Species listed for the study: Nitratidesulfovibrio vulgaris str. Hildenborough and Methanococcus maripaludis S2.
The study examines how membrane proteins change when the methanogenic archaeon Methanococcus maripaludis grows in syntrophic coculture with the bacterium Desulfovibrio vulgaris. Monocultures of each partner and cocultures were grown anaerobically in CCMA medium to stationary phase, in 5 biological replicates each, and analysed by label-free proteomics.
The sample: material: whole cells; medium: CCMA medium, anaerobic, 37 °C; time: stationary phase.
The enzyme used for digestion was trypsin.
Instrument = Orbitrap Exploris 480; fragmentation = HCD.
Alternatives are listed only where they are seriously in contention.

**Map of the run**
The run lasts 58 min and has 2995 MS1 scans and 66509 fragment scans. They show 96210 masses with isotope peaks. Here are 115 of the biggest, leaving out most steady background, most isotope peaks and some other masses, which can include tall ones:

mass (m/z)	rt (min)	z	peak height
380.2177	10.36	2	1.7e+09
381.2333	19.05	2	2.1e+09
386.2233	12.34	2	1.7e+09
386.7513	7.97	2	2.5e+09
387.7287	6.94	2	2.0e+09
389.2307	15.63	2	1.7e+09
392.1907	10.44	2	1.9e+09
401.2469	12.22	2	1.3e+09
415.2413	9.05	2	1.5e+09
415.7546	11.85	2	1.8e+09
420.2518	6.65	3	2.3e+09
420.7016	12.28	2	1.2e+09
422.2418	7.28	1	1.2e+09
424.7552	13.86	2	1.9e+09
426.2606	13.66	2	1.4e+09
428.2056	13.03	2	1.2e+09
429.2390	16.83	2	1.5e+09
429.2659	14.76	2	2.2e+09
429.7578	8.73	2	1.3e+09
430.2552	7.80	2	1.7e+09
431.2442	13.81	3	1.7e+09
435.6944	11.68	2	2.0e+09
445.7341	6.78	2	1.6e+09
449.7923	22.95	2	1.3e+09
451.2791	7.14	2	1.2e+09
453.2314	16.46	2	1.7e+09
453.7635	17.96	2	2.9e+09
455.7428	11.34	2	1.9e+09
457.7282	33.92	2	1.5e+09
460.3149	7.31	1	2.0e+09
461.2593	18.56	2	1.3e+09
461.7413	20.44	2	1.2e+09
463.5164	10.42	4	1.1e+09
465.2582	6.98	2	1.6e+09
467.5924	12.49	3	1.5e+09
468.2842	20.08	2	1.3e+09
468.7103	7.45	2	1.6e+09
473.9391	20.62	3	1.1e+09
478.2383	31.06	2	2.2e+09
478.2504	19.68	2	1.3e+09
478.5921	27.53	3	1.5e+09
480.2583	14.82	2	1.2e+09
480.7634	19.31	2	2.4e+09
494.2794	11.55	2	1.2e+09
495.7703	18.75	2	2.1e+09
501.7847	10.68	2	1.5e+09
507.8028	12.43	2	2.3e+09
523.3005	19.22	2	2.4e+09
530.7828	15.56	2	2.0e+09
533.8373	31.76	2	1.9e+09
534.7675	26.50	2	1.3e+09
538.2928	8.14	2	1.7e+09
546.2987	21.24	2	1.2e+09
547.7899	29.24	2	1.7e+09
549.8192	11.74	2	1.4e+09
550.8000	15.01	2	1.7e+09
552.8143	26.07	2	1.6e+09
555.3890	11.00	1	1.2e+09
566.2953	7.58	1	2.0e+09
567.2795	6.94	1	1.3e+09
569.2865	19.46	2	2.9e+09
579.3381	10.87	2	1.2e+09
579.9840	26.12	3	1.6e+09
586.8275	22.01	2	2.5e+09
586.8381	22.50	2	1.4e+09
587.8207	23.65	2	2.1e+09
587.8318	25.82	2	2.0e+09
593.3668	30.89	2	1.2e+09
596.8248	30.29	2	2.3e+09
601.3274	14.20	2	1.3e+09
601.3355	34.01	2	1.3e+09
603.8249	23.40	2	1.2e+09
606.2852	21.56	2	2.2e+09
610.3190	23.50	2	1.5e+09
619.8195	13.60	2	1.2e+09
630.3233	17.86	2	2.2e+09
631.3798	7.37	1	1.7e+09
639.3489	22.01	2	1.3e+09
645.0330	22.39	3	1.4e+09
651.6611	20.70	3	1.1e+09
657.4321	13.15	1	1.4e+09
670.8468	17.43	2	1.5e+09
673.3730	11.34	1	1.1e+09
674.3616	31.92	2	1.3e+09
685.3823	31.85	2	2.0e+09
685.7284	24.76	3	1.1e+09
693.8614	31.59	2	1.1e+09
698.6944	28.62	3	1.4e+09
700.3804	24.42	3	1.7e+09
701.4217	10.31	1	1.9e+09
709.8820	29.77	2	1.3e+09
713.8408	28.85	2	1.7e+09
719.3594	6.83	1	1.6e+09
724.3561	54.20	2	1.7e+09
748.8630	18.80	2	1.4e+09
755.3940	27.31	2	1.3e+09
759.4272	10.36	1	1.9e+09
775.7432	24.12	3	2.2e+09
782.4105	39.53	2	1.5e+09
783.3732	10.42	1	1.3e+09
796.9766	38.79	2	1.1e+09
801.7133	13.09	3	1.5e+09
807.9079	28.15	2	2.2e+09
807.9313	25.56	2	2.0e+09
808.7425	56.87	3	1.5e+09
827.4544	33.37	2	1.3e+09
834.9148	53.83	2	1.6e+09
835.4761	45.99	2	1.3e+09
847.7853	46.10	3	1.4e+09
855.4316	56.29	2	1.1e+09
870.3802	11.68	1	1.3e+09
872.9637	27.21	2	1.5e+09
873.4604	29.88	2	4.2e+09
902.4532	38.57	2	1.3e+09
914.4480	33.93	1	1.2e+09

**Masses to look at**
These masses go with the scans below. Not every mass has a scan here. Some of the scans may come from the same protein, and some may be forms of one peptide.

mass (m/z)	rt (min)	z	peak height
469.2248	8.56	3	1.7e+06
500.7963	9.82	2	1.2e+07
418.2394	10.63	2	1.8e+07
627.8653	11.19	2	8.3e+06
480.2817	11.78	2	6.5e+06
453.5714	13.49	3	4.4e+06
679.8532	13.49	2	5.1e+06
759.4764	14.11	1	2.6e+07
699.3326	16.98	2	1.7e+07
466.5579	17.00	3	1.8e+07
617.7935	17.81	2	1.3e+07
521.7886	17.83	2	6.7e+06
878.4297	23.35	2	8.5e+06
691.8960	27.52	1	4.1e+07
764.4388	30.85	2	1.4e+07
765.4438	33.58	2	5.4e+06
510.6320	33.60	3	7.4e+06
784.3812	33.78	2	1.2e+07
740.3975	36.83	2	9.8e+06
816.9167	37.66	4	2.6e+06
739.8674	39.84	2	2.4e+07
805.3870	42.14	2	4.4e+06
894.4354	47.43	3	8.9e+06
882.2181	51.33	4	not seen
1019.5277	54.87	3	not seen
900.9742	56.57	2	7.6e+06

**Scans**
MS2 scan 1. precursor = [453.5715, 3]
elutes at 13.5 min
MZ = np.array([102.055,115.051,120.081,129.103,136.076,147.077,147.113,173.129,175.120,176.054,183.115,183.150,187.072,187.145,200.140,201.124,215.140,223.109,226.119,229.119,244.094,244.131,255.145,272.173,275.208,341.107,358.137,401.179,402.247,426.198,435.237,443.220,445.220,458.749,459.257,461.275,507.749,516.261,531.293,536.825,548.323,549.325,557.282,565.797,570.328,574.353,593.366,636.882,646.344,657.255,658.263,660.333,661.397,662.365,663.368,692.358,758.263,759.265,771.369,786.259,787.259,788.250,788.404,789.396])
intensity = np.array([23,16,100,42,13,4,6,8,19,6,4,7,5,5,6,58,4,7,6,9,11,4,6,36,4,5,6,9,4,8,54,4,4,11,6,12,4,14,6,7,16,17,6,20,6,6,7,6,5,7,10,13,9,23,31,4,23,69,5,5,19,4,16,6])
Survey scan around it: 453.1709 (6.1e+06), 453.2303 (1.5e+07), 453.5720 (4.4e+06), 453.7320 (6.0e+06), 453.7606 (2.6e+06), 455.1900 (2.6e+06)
Annotated peaks:
y1	175.120
y3	402.247
y4	531.293
y5	660.333
y6	788.404
y7^2	458.749
y8^2	516.261
y9^2	565.797
b2	229.119
b4	443.220
y6-17	771.369
y8-17^2	507.749
y9-17^2	557.282
a2	201.124
imm E	102.055
Best match: DIVDKQEELNR
Probability correct: 0.99
Competing matches: n/a
From: histidine kinase (DVU_0270, Q72FE4, Nitratidesulfovibrio vulgaris)
Probably co-isolated: GGENIYPR, charge 2, m/z 453.23; its peaks: b2 115.051, b3 244.094, y2 272.173, b4 358.137, y3 435.237, y4 548.323, y5 662.365

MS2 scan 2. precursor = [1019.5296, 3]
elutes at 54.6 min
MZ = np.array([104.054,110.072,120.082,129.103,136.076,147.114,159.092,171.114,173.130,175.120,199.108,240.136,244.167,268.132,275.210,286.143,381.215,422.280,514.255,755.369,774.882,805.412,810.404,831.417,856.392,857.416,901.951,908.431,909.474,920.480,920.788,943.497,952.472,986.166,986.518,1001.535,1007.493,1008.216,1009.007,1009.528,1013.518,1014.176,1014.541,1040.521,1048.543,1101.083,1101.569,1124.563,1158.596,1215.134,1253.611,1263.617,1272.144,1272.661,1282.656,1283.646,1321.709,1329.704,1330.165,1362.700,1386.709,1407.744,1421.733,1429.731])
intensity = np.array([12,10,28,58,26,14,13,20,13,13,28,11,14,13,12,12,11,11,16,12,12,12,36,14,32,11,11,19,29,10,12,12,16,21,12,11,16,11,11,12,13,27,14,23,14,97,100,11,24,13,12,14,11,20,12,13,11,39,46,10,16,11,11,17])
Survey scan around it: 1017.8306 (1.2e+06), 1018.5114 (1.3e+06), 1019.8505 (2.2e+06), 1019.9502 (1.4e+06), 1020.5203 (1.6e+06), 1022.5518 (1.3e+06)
Annotated peaks:
y1	147.114
y2	275.210
y3	422.280
y7	810.404
y8	909.474
y9	1040.521
y11	1282.656
y18^2	1101.083
y19^2	1158.596
y20^2	1215.134
y21^2	1272.144
y24^2	1429.731
b2	199.108
b3	286.143
b5	514.255
b8	856.392
b13^2	774.882
b14^2	831.417
b16^2	952.472
b17^2	1009.007
b22^2	1253.611
y1-18	129.103
y21-17^2	1263.617
b3-18	268.132
b4-18	381.215
a2	171.114
precursor-18^3	1013.518
imm M	104.054
imm F	120.082
imm Y	136.076
Best match: TPSIDNLDPFYREILEIMVGSDEFKK
Probability correct: 0.90
Competing matches: n/a
From: ATP/GTP-binding site motif A (P-loop):Small GTP-binding protein domain (MMP0901, Q6LYT6, Methanococcus maripaludis)

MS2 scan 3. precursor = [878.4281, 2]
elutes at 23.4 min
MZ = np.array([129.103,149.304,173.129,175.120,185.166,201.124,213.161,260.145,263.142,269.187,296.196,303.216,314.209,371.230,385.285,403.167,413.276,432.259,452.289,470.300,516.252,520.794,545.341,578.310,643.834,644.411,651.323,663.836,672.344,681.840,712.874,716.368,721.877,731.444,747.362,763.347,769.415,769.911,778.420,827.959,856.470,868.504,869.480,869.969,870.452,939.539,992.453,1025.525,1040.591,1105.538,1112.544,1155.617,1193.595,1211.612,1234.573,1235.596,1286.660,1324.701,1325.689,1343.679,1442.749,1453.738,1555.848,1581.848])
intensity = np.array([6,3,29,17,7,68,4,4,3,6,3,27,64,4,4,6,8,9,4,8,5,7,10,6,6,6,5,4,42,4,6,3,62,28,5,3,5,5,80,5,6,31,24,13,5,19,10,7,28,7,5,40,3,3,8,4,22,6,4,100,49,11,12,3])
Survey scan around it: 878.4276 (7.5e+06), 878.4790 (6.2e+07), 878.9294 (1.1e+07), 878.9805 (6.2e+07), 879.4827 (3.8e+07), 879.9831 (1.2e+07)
Annotated peaks:
y1	175.120
y7	763.347
y10	992.453
y11	1105.538
y12	1234.573
y13^2	681.840
y14^2	747.362
b2	263.142
b5	651.323
Best match: YVMKELGTAGDMEGVR
Probability correct: 0.90
Competing matches: n/a
From: Translation initiation factor 2 subunit beta (eif2b, Q6M0H3, Methanococcus maripaludis)
Probably co-isolated: TVIVGMDTAHSVLEKR, charge 2, m/z 878.48; its peaks: b2 201.124, y2 303.216, b3 314.209, b4 413.276, y3 432.259, b5 470.300, y4 545.341, y5 644.411, b7 716.368, y6 731.444, y7 868.504, y8 939.539, y9 1040.591, b11 1112.544, y10 1155.617, b12 1211.612, y11 1286.660, b13 1324.701, y12 1343.679, y13 1442.749, b14 1453.738, b15 1581.848

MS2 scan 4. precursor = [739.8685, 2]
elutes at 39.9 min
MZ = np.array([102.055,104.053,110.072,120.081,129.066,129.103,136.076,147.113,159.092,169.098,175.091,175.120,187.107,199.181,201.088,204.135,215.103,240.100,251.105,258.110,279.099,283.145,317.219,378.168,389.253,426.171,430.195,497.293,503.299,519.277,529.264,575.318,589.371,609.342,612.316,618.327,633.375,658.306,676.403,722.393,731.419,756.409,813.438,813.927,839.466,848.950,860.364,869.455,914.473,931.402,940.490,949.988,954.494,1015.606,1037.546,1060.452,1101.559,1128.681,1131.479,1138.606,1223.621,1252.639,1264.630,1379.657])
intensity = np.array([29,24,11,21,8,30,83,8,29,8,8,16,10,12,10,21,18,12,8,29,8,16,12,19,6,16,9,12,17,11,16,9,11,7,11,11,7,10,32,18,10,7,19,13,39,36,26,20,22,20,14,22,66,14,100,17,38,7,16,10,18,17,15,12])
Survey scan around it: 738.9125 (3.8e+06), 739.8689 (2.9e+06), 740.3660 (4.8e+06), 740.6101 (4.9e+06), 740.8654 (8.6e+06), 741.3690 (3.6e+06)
Annotated peaks:
y1	175.120
y3	389.253
y5	589.371
y6	676.403
y7	839.466
y8	954.494
y9	1101.559
y10	1264.630
y11	1379.657
b2	215.103
b3	378.168
a2	187.107
int. DYF	426.171
imm F	120.081
imm Y	136.076
Best match: VDYFDYSSLLTR
Probability correct: 0.99
Competing matches: n/a
From: Translation initiation factor 2 subunit beta (eif2b, Q6M0H3, Methanococcus maripaludis)

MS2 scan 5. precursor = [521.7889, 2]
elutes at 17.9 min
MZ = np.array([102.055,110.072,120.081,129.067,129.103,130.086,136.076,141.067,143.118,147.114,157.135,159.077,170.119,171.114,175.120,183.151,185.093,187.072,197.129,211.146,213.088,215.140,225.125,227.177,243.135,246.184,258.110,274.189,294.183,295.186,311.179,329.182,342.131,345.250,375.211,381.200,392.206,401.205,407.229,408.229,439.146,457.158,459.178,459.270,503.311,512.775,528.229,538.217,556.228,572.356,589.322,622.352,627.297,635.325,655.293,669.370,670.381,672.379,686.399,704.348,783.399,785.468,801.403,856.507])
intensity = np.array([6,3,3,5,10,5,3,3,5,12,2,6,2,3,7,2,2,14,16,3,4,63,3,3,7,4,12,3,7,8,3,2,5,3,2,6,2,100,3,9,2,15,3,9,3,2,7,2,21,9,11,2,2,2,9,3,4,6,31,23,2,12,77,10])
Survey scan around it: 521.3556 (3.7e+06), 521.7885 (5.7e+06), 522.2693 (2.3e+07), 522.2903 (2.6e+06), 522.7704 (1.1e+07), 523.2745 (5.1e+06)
Annotated peaks:
y1	175.120
y2	274.189
y4	459.270
y5	572.356
y6	686.399
y7	785.468
y8	856.507
b2	187.072
b3	258.110
y6-17	669.370
a2	159.077
imm E	102.055
Best match: GEAVNLNAVR
Probability correct: 0.99
Competing matches: n/a
From: histidine kinase (DVU_0270, Q72FE4, Nitratidesulfovibrio vulgaris)
Probably co-isolated: EIPDEDVVK, charge 2, m/z 522.27; its peaks: y1 147.114, b2 243.135, y2 246.184, y3 345.250, y5 589.322, y6 704.348, y7 801.403

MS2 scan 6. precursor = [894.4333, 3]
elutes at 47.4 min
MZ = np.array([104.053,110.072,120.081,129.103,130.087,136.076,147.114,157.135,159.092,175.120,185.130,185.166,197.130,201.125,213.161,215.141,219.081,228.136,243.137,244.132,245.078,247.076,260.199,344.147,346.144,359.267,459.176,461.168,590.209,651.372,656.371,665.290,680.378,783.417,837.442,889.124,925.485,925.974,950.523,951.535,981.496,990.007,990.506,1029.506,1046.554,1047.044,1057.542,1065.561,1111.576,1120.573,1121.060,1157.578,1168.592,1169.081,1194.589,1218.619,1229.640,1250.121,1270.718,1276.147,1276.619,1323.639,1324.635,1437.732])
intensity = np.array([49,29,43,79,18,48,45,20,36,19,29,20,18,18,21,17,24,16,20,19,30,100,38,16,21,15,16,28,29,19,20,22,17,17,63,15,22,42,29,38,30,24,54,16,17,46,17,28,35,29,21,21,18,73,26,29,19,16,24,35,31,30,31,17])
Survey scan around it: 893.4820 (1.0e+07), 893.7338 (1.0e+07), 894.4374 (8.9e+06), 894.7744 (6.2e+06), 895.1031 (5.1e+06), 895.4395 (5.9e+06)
Annotated peaks:
y1	147.114
y2	260.199
y3	359.267
y5	651.372
y7	837.442
y8	950.523
y9	1065.561
y10	1194.589
y11	1323.639
y16^2	925.485
y17^2	990.007
y18^2	1046.554
y20^2	1168.592
b2	247.076
b3	346.144
b4	461.168
b5	590.209
y1-18	129.103
y1-17	130.087
y17-17^2	981.496
a2	219.081
int. VDE	344.147
int. DVDE	459.176
imm M	104.053
imm Y	136.076
y17^2 isotope	990.506
y11 isotope	1324.635
Best match: MDVDEIEGLDKLEEDLGEYEVLK
Probability correct: 0.99
Competing matches: n/a
From: ATP/GTP-binding site motif A (P-loop):Small GTP-binding protein domain (MMP0901, Q6LYT6, Methanococcus maripaludis)

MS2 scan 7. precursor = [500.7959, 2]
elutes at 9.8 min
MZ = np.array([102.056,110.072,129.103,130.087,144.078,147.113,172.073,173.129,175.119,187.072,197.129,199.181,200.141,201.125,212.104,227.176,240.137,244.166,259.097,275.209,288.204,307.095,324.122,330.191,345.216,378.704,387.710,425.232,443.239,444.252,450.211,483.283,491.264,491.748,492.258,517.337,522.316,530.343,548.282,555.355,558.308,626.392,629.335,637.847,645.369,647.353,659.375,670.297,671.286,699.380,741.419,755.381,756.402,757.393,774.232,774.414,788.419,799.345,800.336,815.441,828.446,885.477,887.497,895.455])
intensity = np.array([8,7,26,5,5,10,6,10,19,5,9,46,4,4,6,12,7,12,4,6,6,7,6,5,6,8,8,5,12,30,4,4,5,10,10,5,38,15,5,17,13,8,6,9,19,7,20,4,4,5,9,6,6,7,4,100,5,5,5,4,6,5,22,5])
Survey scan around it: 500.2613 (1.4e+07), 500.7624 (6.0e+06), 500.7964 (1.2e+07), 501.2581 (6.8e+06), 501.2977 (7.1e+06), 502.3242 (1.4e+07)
Annotated peaks:
y1	175.119
y2	288.204
y4	530.343
y5	645.369
y6	774.414
y6^2	387.710
y7	887.497
y7^2	444.252
b2	227.176
y6-18	756.402
y6-17	757.393
y6-18^2	378.704
a2	199.181
imm E	102.056
Best match: IIEDNKIR
Probability correct: 0.60
Competing matches: LLEDKNLR (0.35)
From: ATP/GTP-binding site motif A (P-loop):Small GTP-binding protein domain (MMP0901, Q6LYT6, Methanococcus maripaludis), if the peptide is right
Probably co-isolated: NGSDAPITPK, charge 2, m/z 500.26; its peaks: y1 147.113, b2 172.073, y2 244.166, y3 345.216, y5 555.355, y6 626.392, y7 741.419, y8 828.446, y9 885.477

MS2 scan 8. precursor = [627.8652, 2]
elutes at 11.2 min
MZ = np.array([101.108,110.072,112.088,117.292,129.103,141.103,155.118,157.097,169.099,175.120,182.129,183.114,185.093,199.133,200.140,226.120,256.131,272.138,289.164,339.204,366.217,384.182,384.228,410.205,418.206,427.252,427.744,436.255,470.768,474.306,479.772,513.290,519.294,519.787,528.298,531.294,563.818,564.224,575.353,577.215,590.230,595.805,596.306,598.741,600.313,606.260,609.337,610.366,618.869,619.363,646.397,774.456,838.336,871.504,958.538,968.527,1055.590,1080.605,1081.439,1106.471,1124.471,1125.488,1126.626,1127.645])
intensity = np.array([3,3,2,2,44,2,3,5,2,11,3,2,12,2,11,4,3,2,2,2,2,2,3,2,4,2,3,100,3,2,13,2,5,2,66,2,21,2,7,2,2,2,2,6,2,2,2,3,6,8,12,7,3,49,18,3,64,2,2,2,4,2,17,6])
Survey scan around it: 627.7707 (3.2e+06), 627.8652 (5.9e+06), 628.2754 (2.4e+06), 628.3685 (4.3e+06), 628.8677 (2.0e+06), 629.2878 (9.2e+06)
Annotated peaks:
y1	175.120
y4	474.306
y5	575.353
y6	646.397
y7	774.456
y8	871.504
y8^2	436.255
y9	958.538
y9^2	479.772
y10	1055.590
y10^2	528.298
y11	1126.626
y11^2	563.818
b2	200.140
b4	384.228
b6	609.337
b11	1080.605
y8-18^2	427.252
y8-17^2	427.744
y9-18^2	470.768
y10-18^2	519.294
y10-17^2	519.787
b2-18	182.129
b2-17	183.114
b4-18	366.217
a1	101.108
int. AP-28	141.103
int. PS-28	157.097
int. AP	169.099
int. PS	185.093
int. PQ	226.120
int. APS	256.131
int. PSPQ	410.205
imm R-17	112.088
Best match: KAPSPQATSIVR
Probability correct: 0.99
Competing matches: n/a
From: ATP/GTP-binding site motif A (P-loop):Small GTP-binding protein domain (MMP0901, Q6LYT6, Methanococcus maripaludis)

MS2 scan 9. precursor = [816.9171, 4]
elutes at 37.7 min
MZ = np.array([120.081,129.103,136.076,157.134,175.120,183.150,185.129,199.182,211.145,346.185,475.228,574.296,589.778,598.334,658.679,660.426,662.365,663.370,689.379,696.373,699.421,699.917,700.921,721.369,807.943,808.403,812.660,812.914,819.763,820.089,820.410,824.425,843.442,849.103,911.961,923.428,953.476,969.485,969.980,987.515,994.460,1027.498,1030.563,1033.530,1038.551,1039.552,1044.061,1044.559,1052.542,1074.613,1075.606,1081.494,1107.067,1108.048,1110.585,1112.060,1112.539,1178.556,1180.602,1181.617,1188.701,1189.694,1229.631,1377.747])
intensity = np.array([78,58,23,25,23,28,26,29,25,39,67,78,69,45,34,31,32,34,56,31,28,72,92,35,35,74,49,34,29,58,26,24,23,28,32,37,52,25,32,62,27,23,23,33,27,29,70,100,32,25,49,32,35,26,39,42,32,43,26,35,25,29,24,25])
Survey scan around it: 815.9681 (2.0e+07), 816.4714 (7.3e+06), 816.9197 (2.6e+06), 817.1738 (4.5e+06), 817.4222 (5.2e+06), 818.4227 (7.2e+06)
Annotated peaks:
y1	175.120
y3	346.185
y4	475.228
y5	574.296
y6	721.369
y7	808.403
y8	923.428
y9	994.460
y10	1081.494
y11	1178.556
y11^2	589.778
y16^2	911.961
y17^2	969.485
y18^2	1033.530
y19^2	1107.067
b5	598.334
b7	824.425
b8	953.476
b9	1052.542
b16^2	987.515
b16^3	658.679
b17^2	1044.061
b17^3	696.373
b21^3	819.763
b10-18	1181.617
precursor-17^4	812.660
int. LP-28	183.150
int. LP	211.145
imm F	120.081
precursor-17^4 isotope	812.914
y17^2 isotope	969.980
b17^2 isotope	1044.559
Best match: AREQLPEEVFKDVRFEIPSADSFVEGNR
Probability correct: 0.99
Competing matches: n/a
From: Translation initiation factor 2 subunit beta (eif2b, Q6M0H3, Methanococcus maripaludis)

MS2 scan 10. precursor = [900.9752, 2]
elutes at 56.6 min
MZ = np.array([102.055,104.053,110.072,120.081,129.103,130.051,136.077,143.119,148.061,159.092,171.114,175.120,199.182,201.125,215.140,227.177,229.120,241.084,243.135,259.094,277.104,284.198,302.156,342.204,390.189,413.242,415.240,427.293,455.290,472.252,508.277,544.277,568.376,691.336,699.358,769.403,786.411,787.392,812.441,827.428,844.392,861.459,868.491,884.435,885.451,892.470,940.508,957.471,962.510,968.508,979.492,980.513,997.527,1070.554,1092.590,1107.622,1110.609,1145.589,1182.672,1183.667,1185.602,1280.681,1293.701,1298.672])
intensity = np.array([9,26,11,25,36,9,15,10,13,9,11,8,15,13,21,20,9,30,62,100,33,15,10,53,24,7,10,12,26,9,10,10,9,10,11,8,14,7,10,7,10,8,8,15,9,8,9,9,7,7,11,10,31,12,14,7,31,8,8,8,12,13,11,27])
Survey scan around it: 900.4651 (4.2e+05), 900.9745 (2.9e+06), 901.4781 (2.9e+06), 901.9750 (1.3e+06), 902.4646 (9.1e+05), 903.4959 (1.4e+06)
Annotated peaks:
y1	148.061
y2	277.104
y3	390.189
y6	691.336
b2	227.177
b3	342.204
b4	455.290
b5	568.376
b7	812.441
b8	940.508
b9	997.527
b10	1110.609
b12	1298.672
y1-18	130.051
y2-18	259.094
y7-18	786.411
b10-18	1092.590
a2	199.182
a4	427.293
int. GL-28	143.119
int. GL	171.114
int. LD-28	201.125
int. LE-28	215.140
int. LD	229.120
int. LE	243.135
int. GLL	284.198
int. GLM	302.156
int. GLLE	413.242
int. LMGL	415.240
imm E	102.055
imm M	104.053
Best match: LLDILDEQGLMGLLEE
Probability correct: 0.99
Competing matches: n/a
From: ATP/GTP-binding site motif A (P-loop):Small GTP-binding protein domain (MMP0901, Q6LYT6, Methanococcus maripaludis)

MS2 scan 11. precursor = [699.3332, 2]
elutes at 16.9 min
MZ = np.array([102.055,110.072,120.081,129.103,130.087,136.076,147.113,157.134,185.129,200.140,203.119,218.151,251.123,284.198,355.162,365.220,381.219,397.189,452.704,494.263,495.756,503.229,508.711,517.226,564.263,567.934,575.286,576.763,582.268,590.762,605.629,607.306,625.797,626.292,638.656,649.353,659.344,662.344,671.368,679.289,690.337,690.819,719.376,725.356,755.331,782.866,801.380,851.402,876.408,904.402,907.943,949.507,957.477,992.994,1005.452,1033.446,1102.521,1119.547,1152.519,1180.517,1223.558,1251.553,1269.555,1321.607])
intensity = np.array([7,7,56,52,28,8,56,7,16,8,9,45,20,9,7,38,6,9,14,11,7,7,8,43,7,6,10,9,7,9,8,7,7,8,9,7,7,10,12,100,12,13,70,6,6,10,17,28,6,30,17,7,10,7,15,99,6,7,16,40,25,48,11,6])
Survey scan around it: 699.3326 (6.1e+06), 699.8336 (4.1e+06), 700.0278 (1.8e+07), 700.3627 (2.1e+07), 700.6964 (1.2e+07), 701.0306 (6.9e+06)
Annotated peaks:
y1	147.113
y2	218.151
y3	365.220
y4	494.263
y6	719.376
y8^2	495.756
y9	1119.547
y10^2	625.797
b4	564.263
b5	679.289
b7	904.402
b7^2	452.704
b8	1033.446
b8^2	517.226
b9	1180.517
b9^2	590.762
b10	1251.553
y1-18	129.103
y1-17	130.087
y2-18	200.140
y9-17	1102.521
b8-17^2	508.711
a2	251.123
a7	876.408
a8	1005.452
a9	1152.519
a10	1223.558
precursor-17^2	690.819
int. PQE	355.162
imm E	102.055
imm F	120.081
Best match: FMERDPQEFAK
Probability correct: 0.99
Competing matches: n/a
From: Translation initiation factor 2 subunit beta (eif2b, Q6M0H3, Methanococcus maripaludis)

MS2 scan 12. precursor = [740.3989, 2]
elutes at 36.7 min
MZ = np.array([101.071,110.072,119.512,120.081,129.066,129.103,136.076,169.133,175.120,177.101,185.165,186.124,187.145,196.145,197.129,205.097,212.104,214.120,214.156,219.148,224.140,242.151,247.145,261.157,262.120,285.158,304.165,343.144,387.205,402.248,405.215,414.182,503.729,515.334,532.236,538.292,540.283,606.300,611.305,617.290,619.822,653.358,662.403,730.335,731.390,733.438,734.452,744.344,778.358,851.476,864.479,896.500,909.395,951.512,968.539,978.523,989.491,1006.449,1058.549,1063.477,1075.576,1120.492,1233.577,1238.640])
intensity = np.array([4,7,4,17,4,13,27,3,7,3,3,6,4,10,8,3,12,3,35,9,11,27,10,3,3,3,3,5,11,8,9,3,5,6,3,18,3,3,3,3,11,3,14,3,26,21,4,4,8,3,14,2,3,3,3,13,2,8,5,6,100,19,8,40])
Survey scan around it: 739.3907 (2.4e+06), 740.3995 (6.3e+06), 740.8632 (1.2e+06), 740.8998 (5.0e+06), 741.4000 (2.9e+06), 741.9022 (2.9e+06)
Annotated peaks:
y1	175.120
y4	402.248
y5	515.334
y6	662.403
y7	733.438
y8	864.479
y9	978.523
y10	1075.576
y10^2	538.292
y11	1238.640
y11^2	619.822
b2	242.151
b3	405.215
y10-17	1058.549
y11-17^2	611.305
b2-18	224.140
b3-18	387.205
a1	101.071
a2	214.156
precursor-18^2	731.390
int. PN	212.104
int. PNM	343.144
int. PNMA	414.182
imm F	120.081
imm Y	136.076
Best match: QIYPNMAFLGVAR
Probability correct: 0.99
Competing matches: n/a
From: ATP/GTP-binding site motif A (P-loop):Small GTP-binding protein domain (MMP0901, Q6LYT6, Methanococcus maripaludis)

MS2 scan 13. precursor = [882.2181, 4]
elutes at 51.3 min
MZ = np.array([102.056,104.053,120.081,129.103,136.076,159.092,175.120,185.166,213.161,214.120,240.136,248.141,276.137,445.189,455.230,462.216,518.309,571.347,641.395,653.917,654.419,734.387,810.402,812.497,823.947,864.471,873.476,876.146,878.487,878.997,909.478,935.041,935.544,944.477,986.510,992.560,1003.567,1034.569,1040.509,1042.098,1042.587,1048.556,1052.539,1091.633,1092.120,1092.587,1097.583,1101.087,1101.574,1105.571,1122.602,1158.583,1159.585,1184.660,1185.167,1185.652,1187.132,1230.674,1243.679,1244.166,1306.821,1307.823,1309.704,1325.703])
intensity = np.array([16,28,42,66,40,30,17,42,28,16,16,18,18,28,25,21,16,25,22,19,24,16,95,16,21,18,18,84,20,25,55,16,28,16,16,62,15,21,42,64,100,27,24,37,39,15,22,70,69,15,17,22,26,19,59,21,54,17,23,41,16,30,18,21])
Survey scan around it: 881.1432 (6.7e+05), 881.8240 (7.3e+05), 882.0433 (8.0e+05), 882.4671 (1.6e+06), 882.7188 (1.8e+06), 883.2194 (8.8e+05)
Relative to scan 2, the neutral mass is about 469.28 Da heavier. Shared peaks include that scan's y7, y8, y9, y18^2 and y19^2. Shifted by that mass, divided by the ion's charge: that scan's b16^2 to 1187.132 (b20^2 here).
Annotated peaks:
y7	810.402
y8	909.478
y8^2	455.230
y9	1040.509
y17^2	1052.539
y18^2	1101.087
y18^3	734.387
y19^2	1158.583
b2	213.161
b5	571.347
b10	1097.583
b12	1325.703
b19^2	1122.602
b20^2	1187.132
b21^2	1243.679
y1-18	129.103
a2	185.166
imm E	102.056
imm M	104.053
imm F	120.081
imm Y	136.076
Best match: IVEKTPSIDNLDPFYREILEIMVGSDEFKK
Probability correct: 0.90
Competing matches: n/a
From: ATP/GTP-binding site motif A (P-loop):Small GTP-binding protein domain (MMP0901, Q6LYT6, Methanococcus maripaludis)

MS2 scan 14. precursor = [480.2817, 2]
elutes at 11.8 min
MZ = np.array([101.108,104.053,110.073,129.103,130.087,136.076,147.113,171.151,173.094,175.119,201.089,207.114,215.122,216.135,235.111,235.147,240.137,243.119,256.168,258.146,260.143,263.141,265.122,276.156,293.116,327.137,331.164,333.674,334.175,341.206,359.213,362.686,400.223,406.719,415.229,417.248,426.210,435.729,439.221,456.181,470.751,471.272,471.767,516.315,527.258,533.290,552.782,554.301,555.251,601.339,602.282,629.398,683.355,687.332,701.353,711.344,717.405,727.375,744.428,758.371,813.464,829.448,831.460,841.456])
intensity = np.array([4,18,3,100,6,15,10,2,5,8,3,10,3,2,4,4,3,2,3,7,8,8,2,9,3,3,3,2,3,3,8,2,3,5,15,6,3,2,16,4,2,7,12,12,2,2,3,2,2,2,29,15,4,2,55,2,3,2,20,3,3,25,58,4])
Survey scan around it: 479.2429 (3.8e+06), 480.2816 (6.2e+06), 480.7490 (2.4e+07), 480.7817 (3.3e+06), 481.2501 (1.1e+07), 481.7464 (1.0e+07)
Annotated peaks:
y1	175.119
y3	417.248
y4	516.315
y5	629.398
y6	744.428
y7	831.460
b2	216.135
b3	331.164
y3-17	400.223
a1	101.108
precursor-18^2	471.272
precursor-17^2	471.767
Best match: KSDIVLER
Probability correct: 0.99
Competing matches: n/a
From: histidine kinase (DVU_0270, Q72FE4, Nitratidesulfovibrio vulgaris)
Probably co-isolated: MKVYYEK, charge 2, m/z 480.75; its peaks: y1 147.113, b2 260.143, y2 276.156, b3 359.213, y3 439.221, y4 602.282, y5 701.353, y6 829.448

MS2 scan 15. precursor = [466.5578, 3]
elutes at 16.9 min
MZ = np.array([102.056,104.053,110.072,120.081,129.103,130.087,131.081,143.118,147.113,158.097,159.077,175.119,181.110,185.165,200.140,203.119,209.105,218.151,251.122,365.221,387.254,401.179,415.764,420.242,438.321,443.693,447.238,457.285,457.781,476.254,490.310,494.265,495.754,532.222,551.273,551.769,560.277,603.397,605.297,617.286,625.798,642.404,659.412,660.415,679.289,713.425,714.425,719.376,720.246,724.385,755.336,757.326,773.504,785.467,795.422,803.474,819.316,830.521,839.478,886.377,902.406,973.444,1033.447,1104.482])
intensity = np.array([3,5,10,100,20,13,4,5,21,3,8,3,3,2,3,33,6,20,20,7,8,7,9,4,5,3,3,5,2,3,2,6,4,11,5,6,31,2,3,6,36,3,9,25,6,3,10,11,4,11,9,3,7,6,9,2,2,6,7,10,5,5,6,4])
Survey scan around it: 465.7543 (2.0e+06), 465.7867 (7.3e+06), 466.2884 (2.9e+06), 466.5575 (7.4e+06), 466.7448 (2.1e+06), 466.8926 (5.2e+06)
The same neutral mass as scan 11, at another charge and at about the same time. Shared peaks include that scan's b8, y1, y2, y3, y4, y6, y8^2 and y10^2.
Annotated peaks:
y1	147.113
y2	218.151
y3	365.221
y4	494.265
y6	719.376
y8^2	495.754
y9^2	560.277
y10^2	625.798
b5	679.289
b8	1033.447
y1-18	129.103
y1-17	130.087
y2-18	200.140
y4-18	476.254
y5-17	605.297
y9-18^2	551.273
y9-17^2	551.769
y10-17^2	617.286
a2	251.122
int. ERD	401.179
int. MERD	532.222
imm E	102.056
imm M	104.053
imm F	120.081
Best match: FMERDPQEFAK
Probability correct: 0.99
Competing matches: n/a
From: Translation initiation factor 2 subunit beta (eif2b, Q6M0H3, Methanococcus maripaludis)

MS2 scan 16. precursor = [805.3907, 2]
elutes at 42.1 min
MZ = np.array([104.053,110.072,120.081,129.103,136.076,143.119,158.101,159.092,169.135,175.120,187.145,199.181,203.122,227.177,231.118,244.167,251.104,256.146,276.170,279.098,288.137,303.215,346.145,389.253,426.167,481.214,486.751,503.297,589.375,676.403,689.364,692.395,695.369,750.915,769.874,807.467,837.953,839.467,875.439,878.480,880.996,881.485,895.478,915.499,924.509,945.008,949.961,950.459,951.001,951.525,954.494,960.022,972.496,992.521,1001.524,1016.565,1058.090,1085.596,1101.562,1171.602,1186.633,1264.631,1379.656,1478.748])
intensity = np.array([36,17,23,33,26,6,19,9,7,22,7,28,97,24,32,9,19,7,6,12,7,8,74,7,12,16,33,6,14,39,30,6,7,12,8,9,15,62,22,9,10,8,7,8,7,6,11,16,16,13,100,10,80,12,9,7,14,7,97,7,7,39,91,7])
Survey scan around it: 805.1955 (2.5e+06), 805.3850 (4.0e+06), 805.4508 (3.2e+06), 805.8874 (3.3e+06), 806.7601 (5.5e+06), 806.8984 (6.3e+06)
Relative to scan 4, this peptide measures about 131.04 Da heavier. Shared peaks include scan 4's y3, y5, y6, y7, y8, y9, y10 and y11. Moved by the same mass: scan 4's b2 to 346.145 (b3 here).
Annotated peaks:
y1	175.120
y2	276.170
y3	389.253
y5	589.375
y6	676.403
y7	839.467
y8	954.494
y9	1101.562
y10	1264.631
y11	1379.656
b2	231.118
b3	346.145
a2	203.122
int. YS	251.104
int. DY	279.098
int. DYF	426.167
imm M	104.053
imm F	120.081
imm Y	136.076
Best match: MVDYFDYSSLLTR
Probability correct: 0.99
Competing matches: n/a
From: Translation initiation factor 2 subunit beta (eif2b, Q6M0H3, Methanococcus maripaludis)
Probably co-isolated: LLVDPELERGHLQLFSALTIPWGEAEKR, charge 4, m/z 805.20; its peaks: b2 227.177, y2 303.215, y4 503.297, y6 689.364, y7 875.439, y8 972.496, y10 1186.633

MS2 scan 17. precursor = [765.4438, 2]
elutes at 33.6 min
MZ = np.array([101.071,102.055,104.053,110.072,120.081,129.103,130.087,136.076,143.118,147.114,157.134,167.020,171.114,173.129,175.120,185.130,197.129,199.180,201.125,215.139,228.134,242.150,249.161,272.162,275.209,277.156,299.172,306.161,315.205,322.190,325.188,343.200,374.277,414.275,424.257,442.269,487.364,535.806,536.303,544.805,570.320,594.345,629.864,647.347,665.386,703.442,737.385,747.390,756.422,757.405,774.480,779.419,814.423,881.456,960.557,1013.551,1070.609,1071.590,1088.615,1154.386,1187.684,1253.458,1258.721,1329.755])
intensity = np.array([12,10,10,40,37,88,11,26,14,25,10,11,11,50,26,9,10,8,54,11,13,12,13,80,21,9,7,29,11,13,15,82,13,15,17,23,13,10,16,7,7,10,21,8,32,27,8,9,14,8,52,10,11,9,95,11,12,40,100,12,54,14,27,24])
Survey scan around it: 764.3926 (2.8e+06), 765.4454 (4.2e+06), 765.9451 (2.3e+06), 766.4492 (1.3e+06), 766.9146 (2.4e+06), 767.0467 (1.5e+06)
Annotated peaks:
y1	147.114
y2	275.209
y3	374.277
y4	487.364
y6	703.442
y7	774.480
y8	960.557
y9	1088.615
y10	1187.684
y10^2	594.345
y11	1258.721
y11^2	629.864
y12	1329.755
y12^2	665.386
b2	201.125
b3	272.162
b4	343.200
b5	442.269
y1-18	129.103
y1-17	130.087
y9-18	1070.609
y9-17	1071.590
y9-18^2	535.806
y9-17^2	536.303
b4-18	325.188
b5-18	424.257
a2	173.129
a4	315.205
a5	414.275
int. AV-28	143.118
int. LA-28	157.134
int. AV	171.114
int. LA	185.130
int. VQ	228.134
int. AAV	242.150
int. AVQ	299.172
imm Q	101.071
imm E	102.055
Best match: SLAAVQWASEIVKK
Probability correct: 0.99
Competing matches: n/a
From: ATP/GTP-binding site motif A (P-loop):Small GTP-binding protein domain (MMP0901, Q6LYT6, Methanococcus maripaludis)

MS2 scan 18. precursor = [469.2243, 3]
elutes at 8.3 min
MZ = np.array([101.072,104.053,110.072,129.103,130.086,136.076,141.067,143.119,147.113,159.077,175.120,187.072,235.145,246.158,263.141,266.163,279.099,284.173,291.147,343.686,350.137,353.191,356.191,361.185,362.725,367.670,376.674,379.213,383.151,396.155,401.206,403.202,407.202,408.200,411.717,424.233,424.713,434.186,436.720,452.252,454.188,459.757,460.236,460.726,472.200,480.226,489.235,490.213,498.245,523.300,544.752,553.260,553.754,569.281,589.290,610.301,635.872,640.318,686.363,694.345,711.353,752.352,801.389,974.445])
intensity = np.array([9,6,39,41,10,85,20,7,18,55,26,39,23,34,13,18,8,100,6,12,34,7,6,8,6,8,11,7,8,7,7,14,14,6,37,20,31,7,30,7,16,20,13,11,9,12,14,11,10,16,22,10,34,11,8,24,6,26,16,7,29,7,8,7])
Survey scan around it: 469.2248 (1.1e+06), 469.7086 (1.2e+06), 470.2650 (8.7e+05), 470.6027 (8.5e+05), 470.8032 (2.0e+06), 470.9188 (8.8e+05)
Annotated peaks:
y1	175.120
y2	246.158
y3	361.185
y4	498.245
y5	569.281
y6	640.318
y7	711.353
y8^2	424.713
y9^2	489.235
y10^2	553.754
y11^2	610.301
y11^3	407.202
b2	187.072
y10-18^2	544.752
a2	159.077
int. EEH	396.155
imm H	110.072
Best match: DAIEEHAAAHDAR
Probability correct: 0.99
Competing matches: n/a
From: histidine kinase (DVU_0270, Q72FE4, Nitratidesulfovibrio vulgaris)

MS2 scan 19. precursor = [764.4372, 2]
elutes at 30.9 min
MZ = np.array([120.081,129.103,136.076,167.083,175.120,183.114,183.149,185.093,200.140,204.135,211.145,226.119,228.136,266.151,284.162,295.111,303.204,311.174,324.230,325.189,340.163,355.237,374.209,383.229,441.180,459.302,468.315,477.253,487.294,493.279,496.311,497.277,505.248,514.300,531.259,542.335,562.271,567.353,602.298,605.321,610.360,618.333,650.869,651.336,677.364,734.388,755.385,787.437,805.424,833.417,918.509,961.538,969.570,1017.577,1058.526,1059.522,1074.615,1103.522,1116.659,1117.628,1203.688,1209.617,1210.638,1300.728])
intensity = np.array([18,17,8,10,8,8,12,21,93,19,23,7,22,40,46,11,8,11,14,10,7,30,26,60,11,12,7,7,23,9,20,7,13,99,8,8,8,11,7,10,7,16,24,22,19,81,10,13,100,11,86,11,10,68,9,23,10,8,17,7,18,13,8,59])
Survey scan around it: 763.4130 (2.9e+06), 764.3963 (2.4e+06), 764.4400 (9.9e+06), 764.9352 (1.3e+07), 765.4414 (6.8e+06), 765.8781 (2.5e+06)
Annotated peaks:
y2	204.135
y3	303.204
y5	514.300
y6	677.364
y7	734.388
y8	805.424
y9	918.509
y10	1017.577
y12	1203.688
y13	1300.728
y13^2	650.869
b2	228.136
b3	325.189
b6	610.360
y1-18	129.103
y5-17	497.277
b5-18	493.279
a2	200.140
int. PS-18	167.083
int. LP-28	183.149
int. PS	185.093
int. LP	211.145
int. PSV-18	266.151
int. PSV	284.162
int. PNV	311.174
int. PSVV	383.229
int. PSVVI	496.311
int. PSVVIA	567.353
imm Y	136.076
Best match: NLPSVVIAGYPNVGK
Probability correct: 0.99
Competing matches: n/a
From: ATP/GTP-binding site motif A (P-loop):Small GTP-binding protein domain (MMP0901, Q6LYT6, Methanococcus maripaludis)

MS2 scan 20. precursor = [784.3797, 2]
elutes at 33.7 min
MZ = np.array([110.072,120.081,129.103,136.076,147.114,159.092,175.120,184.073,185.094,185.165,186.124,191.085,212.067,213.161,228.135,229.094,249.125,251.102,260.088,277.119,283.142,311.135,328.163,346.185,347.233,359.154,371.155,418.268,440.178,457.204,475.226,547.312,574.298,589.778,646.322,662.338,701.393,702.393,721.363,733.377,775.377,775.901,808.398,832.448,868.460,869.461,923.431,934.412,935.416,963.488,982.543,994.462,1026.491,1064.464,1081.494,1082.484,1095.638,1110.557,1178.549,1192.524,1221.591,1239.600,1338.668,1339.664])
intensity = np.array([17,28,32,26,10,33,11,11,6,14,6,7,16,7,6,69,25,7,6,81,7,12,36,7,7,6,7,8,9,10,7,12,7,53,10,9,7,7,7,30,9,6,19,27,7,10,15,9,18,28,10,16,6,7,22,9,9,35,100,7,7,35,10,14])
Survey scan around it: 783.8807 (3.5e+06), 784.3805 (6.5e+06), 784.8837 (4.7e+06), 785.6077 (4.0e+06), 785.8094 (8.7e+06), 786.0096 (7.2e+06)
Relative to scan 9, the neutral mass is about 1696.89 Da lighter. The peaks in common include that scan's y3, y4, y6, y7, y8, y10, y11 and y11^2.
Annotated peaks:
y1	175.120
y3	346.185
y4	475.226
y6	721.363
y7	808.398
y8	923.431
y10	1081.494
y11	1178.549
y11^2	589.778
y12^2	646.322
b2	277.119
b9	994.462
y10-17	1064.464
a2	249.125
precursor-18^2	775.377
int. PSAD	371.155
imm F	120.081
Best match: FEIPSADSFVEGNR
Probability correct: 0.99
Competing matches: n/a
From: Translation initiation factor 2 subunit beta (eif2b, Q6M0H3, Methanococcus maripaludis)
Probably co-isolated: NNVEFMVADEASLK, charge 2, m/z 783.88; its peaks: y1 147.114, b2 229.094, b3 328.163, y3 347.233, y4 418.268, b4 457.204, y5 547.312, y6 662.338, y7 733.377, y8 832.448, y9 963.488, y10 1110.557, y11 1239.600, y12 1338.668

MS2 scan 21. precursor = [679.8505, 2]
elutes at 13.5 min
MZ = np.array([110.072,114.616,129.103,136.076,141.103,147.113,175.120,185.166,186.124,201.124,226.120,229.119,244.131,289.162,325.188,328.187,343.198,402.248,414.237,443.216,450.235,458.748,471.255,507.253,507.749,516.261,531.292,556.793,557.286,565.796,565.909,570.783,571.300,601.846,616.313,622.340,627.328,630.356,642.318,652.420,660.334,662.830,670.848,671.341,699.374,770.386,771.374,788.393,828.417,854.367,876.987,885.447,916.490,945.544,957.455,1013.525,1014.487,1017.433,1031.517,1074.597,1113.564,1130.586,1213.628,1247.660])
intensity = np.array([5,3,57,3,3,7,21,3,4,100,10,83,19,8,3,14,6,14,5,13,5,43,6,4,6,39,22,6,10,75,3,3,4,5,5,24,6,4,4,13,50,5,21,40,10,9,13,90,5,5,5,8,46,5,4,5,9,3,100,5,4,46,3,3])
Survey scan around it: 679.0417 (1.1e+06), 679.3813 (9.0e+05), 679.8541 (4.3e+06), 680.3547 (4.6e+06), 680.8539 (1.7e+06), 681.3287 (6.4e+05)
Same neutral mass as scan 1, in a different charge state and at about the same time. Shared peaks include that scan's y1, y3, y4, y5, y6, y7^2, y8^2 and y9^2.
Annotated peaks:
y1	175.120
y2	289.162
y3	402.248
y4	531.292
y5	660.334
y6	788.393
y7	916.490
y7^2	458.748
y8	1031.517
y8^2	516.261
y9	1130.586
y9^2	565.796
y10^2	622.340
b2	229.119
b3	328.187
b4	443.216
b6	699.374
b7	828.417
b8	957.455
y5-18	642.318
y6-18	770.386
y6-17	771.374
y7-17^2	450.235
y8-17	1014.487
y8-18^2	507.253
y8-17^2	507.749
y9-17	1113.564
y9-18^2	556.793
y9-17^2	557.286
a2	201.124
precursor-18^2	670.848
precursor-17^2	671.341
int. DK	244.131
int. VDK	343.198
int. VDKQ	471.255
Best match: DIVDKQEELNR
Probability correct: 0.99
Competing matches: n/a
From: histidine kinase (DVU_0270, Q72FE4, Nitratidesulfovibrio vulgaris)

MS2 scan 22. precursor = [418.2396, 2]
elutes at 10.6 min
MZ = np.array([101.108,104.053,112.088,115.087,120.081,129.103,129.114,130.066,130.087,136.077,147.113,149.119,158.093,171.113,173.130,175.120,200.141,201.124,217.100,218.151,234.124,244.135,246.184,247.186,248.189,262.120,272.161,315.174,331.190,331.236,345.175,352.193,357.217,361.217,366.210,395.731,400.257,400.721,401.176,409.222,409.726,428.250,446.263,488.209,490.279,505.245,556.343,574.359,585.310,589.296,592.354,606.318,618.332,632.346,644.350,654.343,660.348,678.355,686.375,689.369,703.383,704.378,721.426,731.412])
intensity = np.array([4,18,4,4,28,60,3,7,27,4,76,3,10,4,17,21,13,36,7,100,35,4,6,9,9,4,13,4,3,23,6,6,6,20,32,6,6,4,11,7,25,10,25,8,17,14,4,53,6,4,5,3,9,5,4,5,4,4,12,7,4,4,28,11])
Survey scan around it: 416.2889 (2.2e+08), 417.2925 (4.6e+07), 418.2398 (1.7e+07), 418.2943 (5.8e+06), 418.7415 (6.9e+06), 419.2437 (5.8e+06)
Annotated peaks:
y1	147.113
y2	218.151
y3	331.236
y4	446.263
y5	574.359
y6	721.426
y6^2	361.217
b2	262.120
b4	505.245
b5	618.332
b6	689.369
y1-18	129.103
y1-17	130.087
y2-18	200.141
y2-17	201.124
y4-18	428.250
y5-18	556.343
a2	234.124
precursor-17^2	409.726
int. KDI	357.217
imm K	101.108
imm F	120.081
Best match: NFKDIAK
Probability correct: 0.99
Competing matches: n/a
From: Translation initiation factor 2 subunit beta (eif2b, Q6M0H3, Methanococcus maripaludis)

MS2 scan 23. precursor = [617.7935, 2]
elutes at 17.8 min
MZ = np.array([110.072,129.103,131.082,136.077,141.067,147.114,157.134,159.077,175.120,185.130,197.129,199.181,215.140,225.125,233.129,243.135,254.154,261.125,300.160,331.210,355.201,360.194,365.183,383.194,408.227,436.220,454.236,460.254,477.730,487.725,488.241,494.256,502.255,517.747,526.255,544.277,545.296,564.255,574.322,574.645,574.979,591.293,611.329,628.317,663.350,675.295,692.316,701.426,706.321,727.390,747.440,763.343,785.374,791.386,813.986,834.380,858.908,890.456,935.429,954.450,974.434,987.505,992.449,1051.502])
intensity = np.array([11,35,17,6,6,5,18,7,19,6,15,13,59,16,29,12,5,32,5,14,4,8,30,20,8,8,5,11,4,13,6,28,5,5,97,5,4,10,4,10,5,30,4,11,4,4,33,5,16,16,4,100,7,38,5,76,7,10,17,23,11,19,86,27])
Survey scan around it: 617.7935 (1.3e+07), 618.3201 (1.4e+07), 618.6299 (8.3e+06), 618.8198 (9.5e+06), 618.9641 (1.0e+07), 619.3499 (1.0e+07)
Relative to scan 3, this peptide measures about 521.27 Da lighter. Shared peaks include scan 3's y1, y7 and y10.
Annotated peaks:
y1	175.120
y3	331.210
y4	460.254
y5	591.293
y6	706.321
y7	763.343
y8	834.380
y9	935.429
y10	992.449
b2	243.135
b3	300.160
y10-18	974.434
y10-18^2	487.725
b2-18	225.125
b4-18	383.194
b5-18	454.236
a2	215.140
int. GT-28	131.082
int. GT-18	141.067
int. GT	159.077
Best match: ELGTAGDMEGVR
Probability correct: 0.99
Competing matches: n/a
From: Translation initiation factor 2 subunit beta (eif2b, Q6M0H3, Methanococcus maripaludis)

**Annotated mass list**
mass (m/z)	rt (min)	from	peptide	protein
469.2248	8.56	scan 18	DAIEEHAAAHDAR	histidine kinase (Q72FE4)
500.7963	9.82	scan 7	IIEDNKIR (uncertain)	ATP/GTP-binding site motif A (P-loop):Small GTP-binding protein domain (Q6LYT6), if the peptide is right
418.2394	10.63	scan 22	NFKDIAK	eif2b
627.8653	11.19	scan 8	KAPSPQATSIVR	ATP/GTP-binding site motif A (P-loop):Small GTP-binding protein domain (Q6LYT6)
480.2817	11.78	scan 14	KSDIVLER	histidine kinase (Q72FE4)
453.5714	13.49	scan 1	DIVDKQEELNR	histidine kinase (Q72FE4)
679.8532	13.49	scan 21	DIVDKQEELNR	histidine kinase (Q72FE4)
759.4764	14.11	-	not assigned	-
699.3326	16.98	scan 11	FMERDPQEFAK	eif2b
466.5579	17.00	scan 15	FMERDPQEFAK	eif2b
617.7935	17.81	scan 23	ELGTAGDMEGVR	eif2b
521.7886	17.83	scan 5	GEAVNLNAVR	histidine kinase (Q72FE4)
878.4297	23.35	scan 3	YVMKELGTAGDMEGVR	eif2b
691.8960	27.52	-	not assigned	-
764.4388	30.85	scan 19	NLPSVVIAGYPNVGK	ATP/GTP-binding site motif A (P-loop):Small GTP-binding protein domain (Q6LYT6)
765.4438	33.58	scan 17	SLAAVQWASEIVKK	ATP/GTP-binding site motif A (P-loop):Small GTP-binding protein domain (Q6LYT6)
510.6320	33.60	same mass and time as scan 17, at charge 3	SLAAVQWASEIVKK	ATP/GTP-binding site motif A (P-loop):Small GTP-binding protein domain (Q6LYT6)
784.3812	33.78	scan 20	FEIPSADSFVEGNR	eif2b
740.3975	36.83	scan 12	QIYPNMAFLGVAR	ATP/GTP-binding site motif A (P-loop):Small GTP-binding protein domain (Q6LYT6)
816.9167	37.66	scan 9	AREQLPEEVFKDVRFEIPSADSFVEGNR	eif2b
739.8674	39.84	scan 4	VDYFDYSSLLTR	eif2b
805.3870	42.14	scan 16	MVDYFDYSSLLTR	eif2b
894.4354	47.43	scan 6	MDVDEIEGLDKLEEDLGEYEVLK	ATP/GTP-binding site motif A (P-loop):Small GTP-binding protein domain (Q6LYT6)
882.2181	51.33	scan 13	IVEKTPSIDNLDPFYREILEIMVGSDEFKK	ATP/GTP-binding site motif A (P-loop):Small GTP-binding protein domain (Q6LYT6)
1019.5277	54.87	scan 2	TPSIDNLDPFYREILEIMVGSDEFKK	ATP/GTP-binding site motif A (P-loop):Small GTP-binding protein domain (Q6LYT6)
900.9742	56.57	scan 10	LLDILDEQGLMGLLEE	ATP/GTP-binding site motif A (P-loop):Small GTP-binding protein domain (Q6LYT6)

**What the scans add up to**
- Scans 1, 5, 14, 18 and 21: 4 peptides of histidine kinase (DVU_0270, Q72FE4, Nitratidesulfovibrio vulgaris). These scans cover residues 240-249, 267-277, 593-600 and 656-668 of its 756 residues.
- Scans 2, 6, 8, 10, 12, 13, 17 and 19: 8 peptides of ATP/GTP-binding site motif A (P-loop):Small GTP-binding protein domain (MMP0901, Q6LYT6, Methanococcus maripaludis). These scans cover residues 71-114, 125-136, 149-161, 172-186, 292-314 and 330-345 of its 345 residues. Scan 7 may belong here too.
- Scans 3, 4, 9, 11, 15, 16, 20, 22 and 23: 8 peptides of Translation initiation factor 2 subunit beta (eif2b, Q6M0H3, Methanococcus maripaludis). These scans cover residues 1-41 and 46-79 of its 138 residues.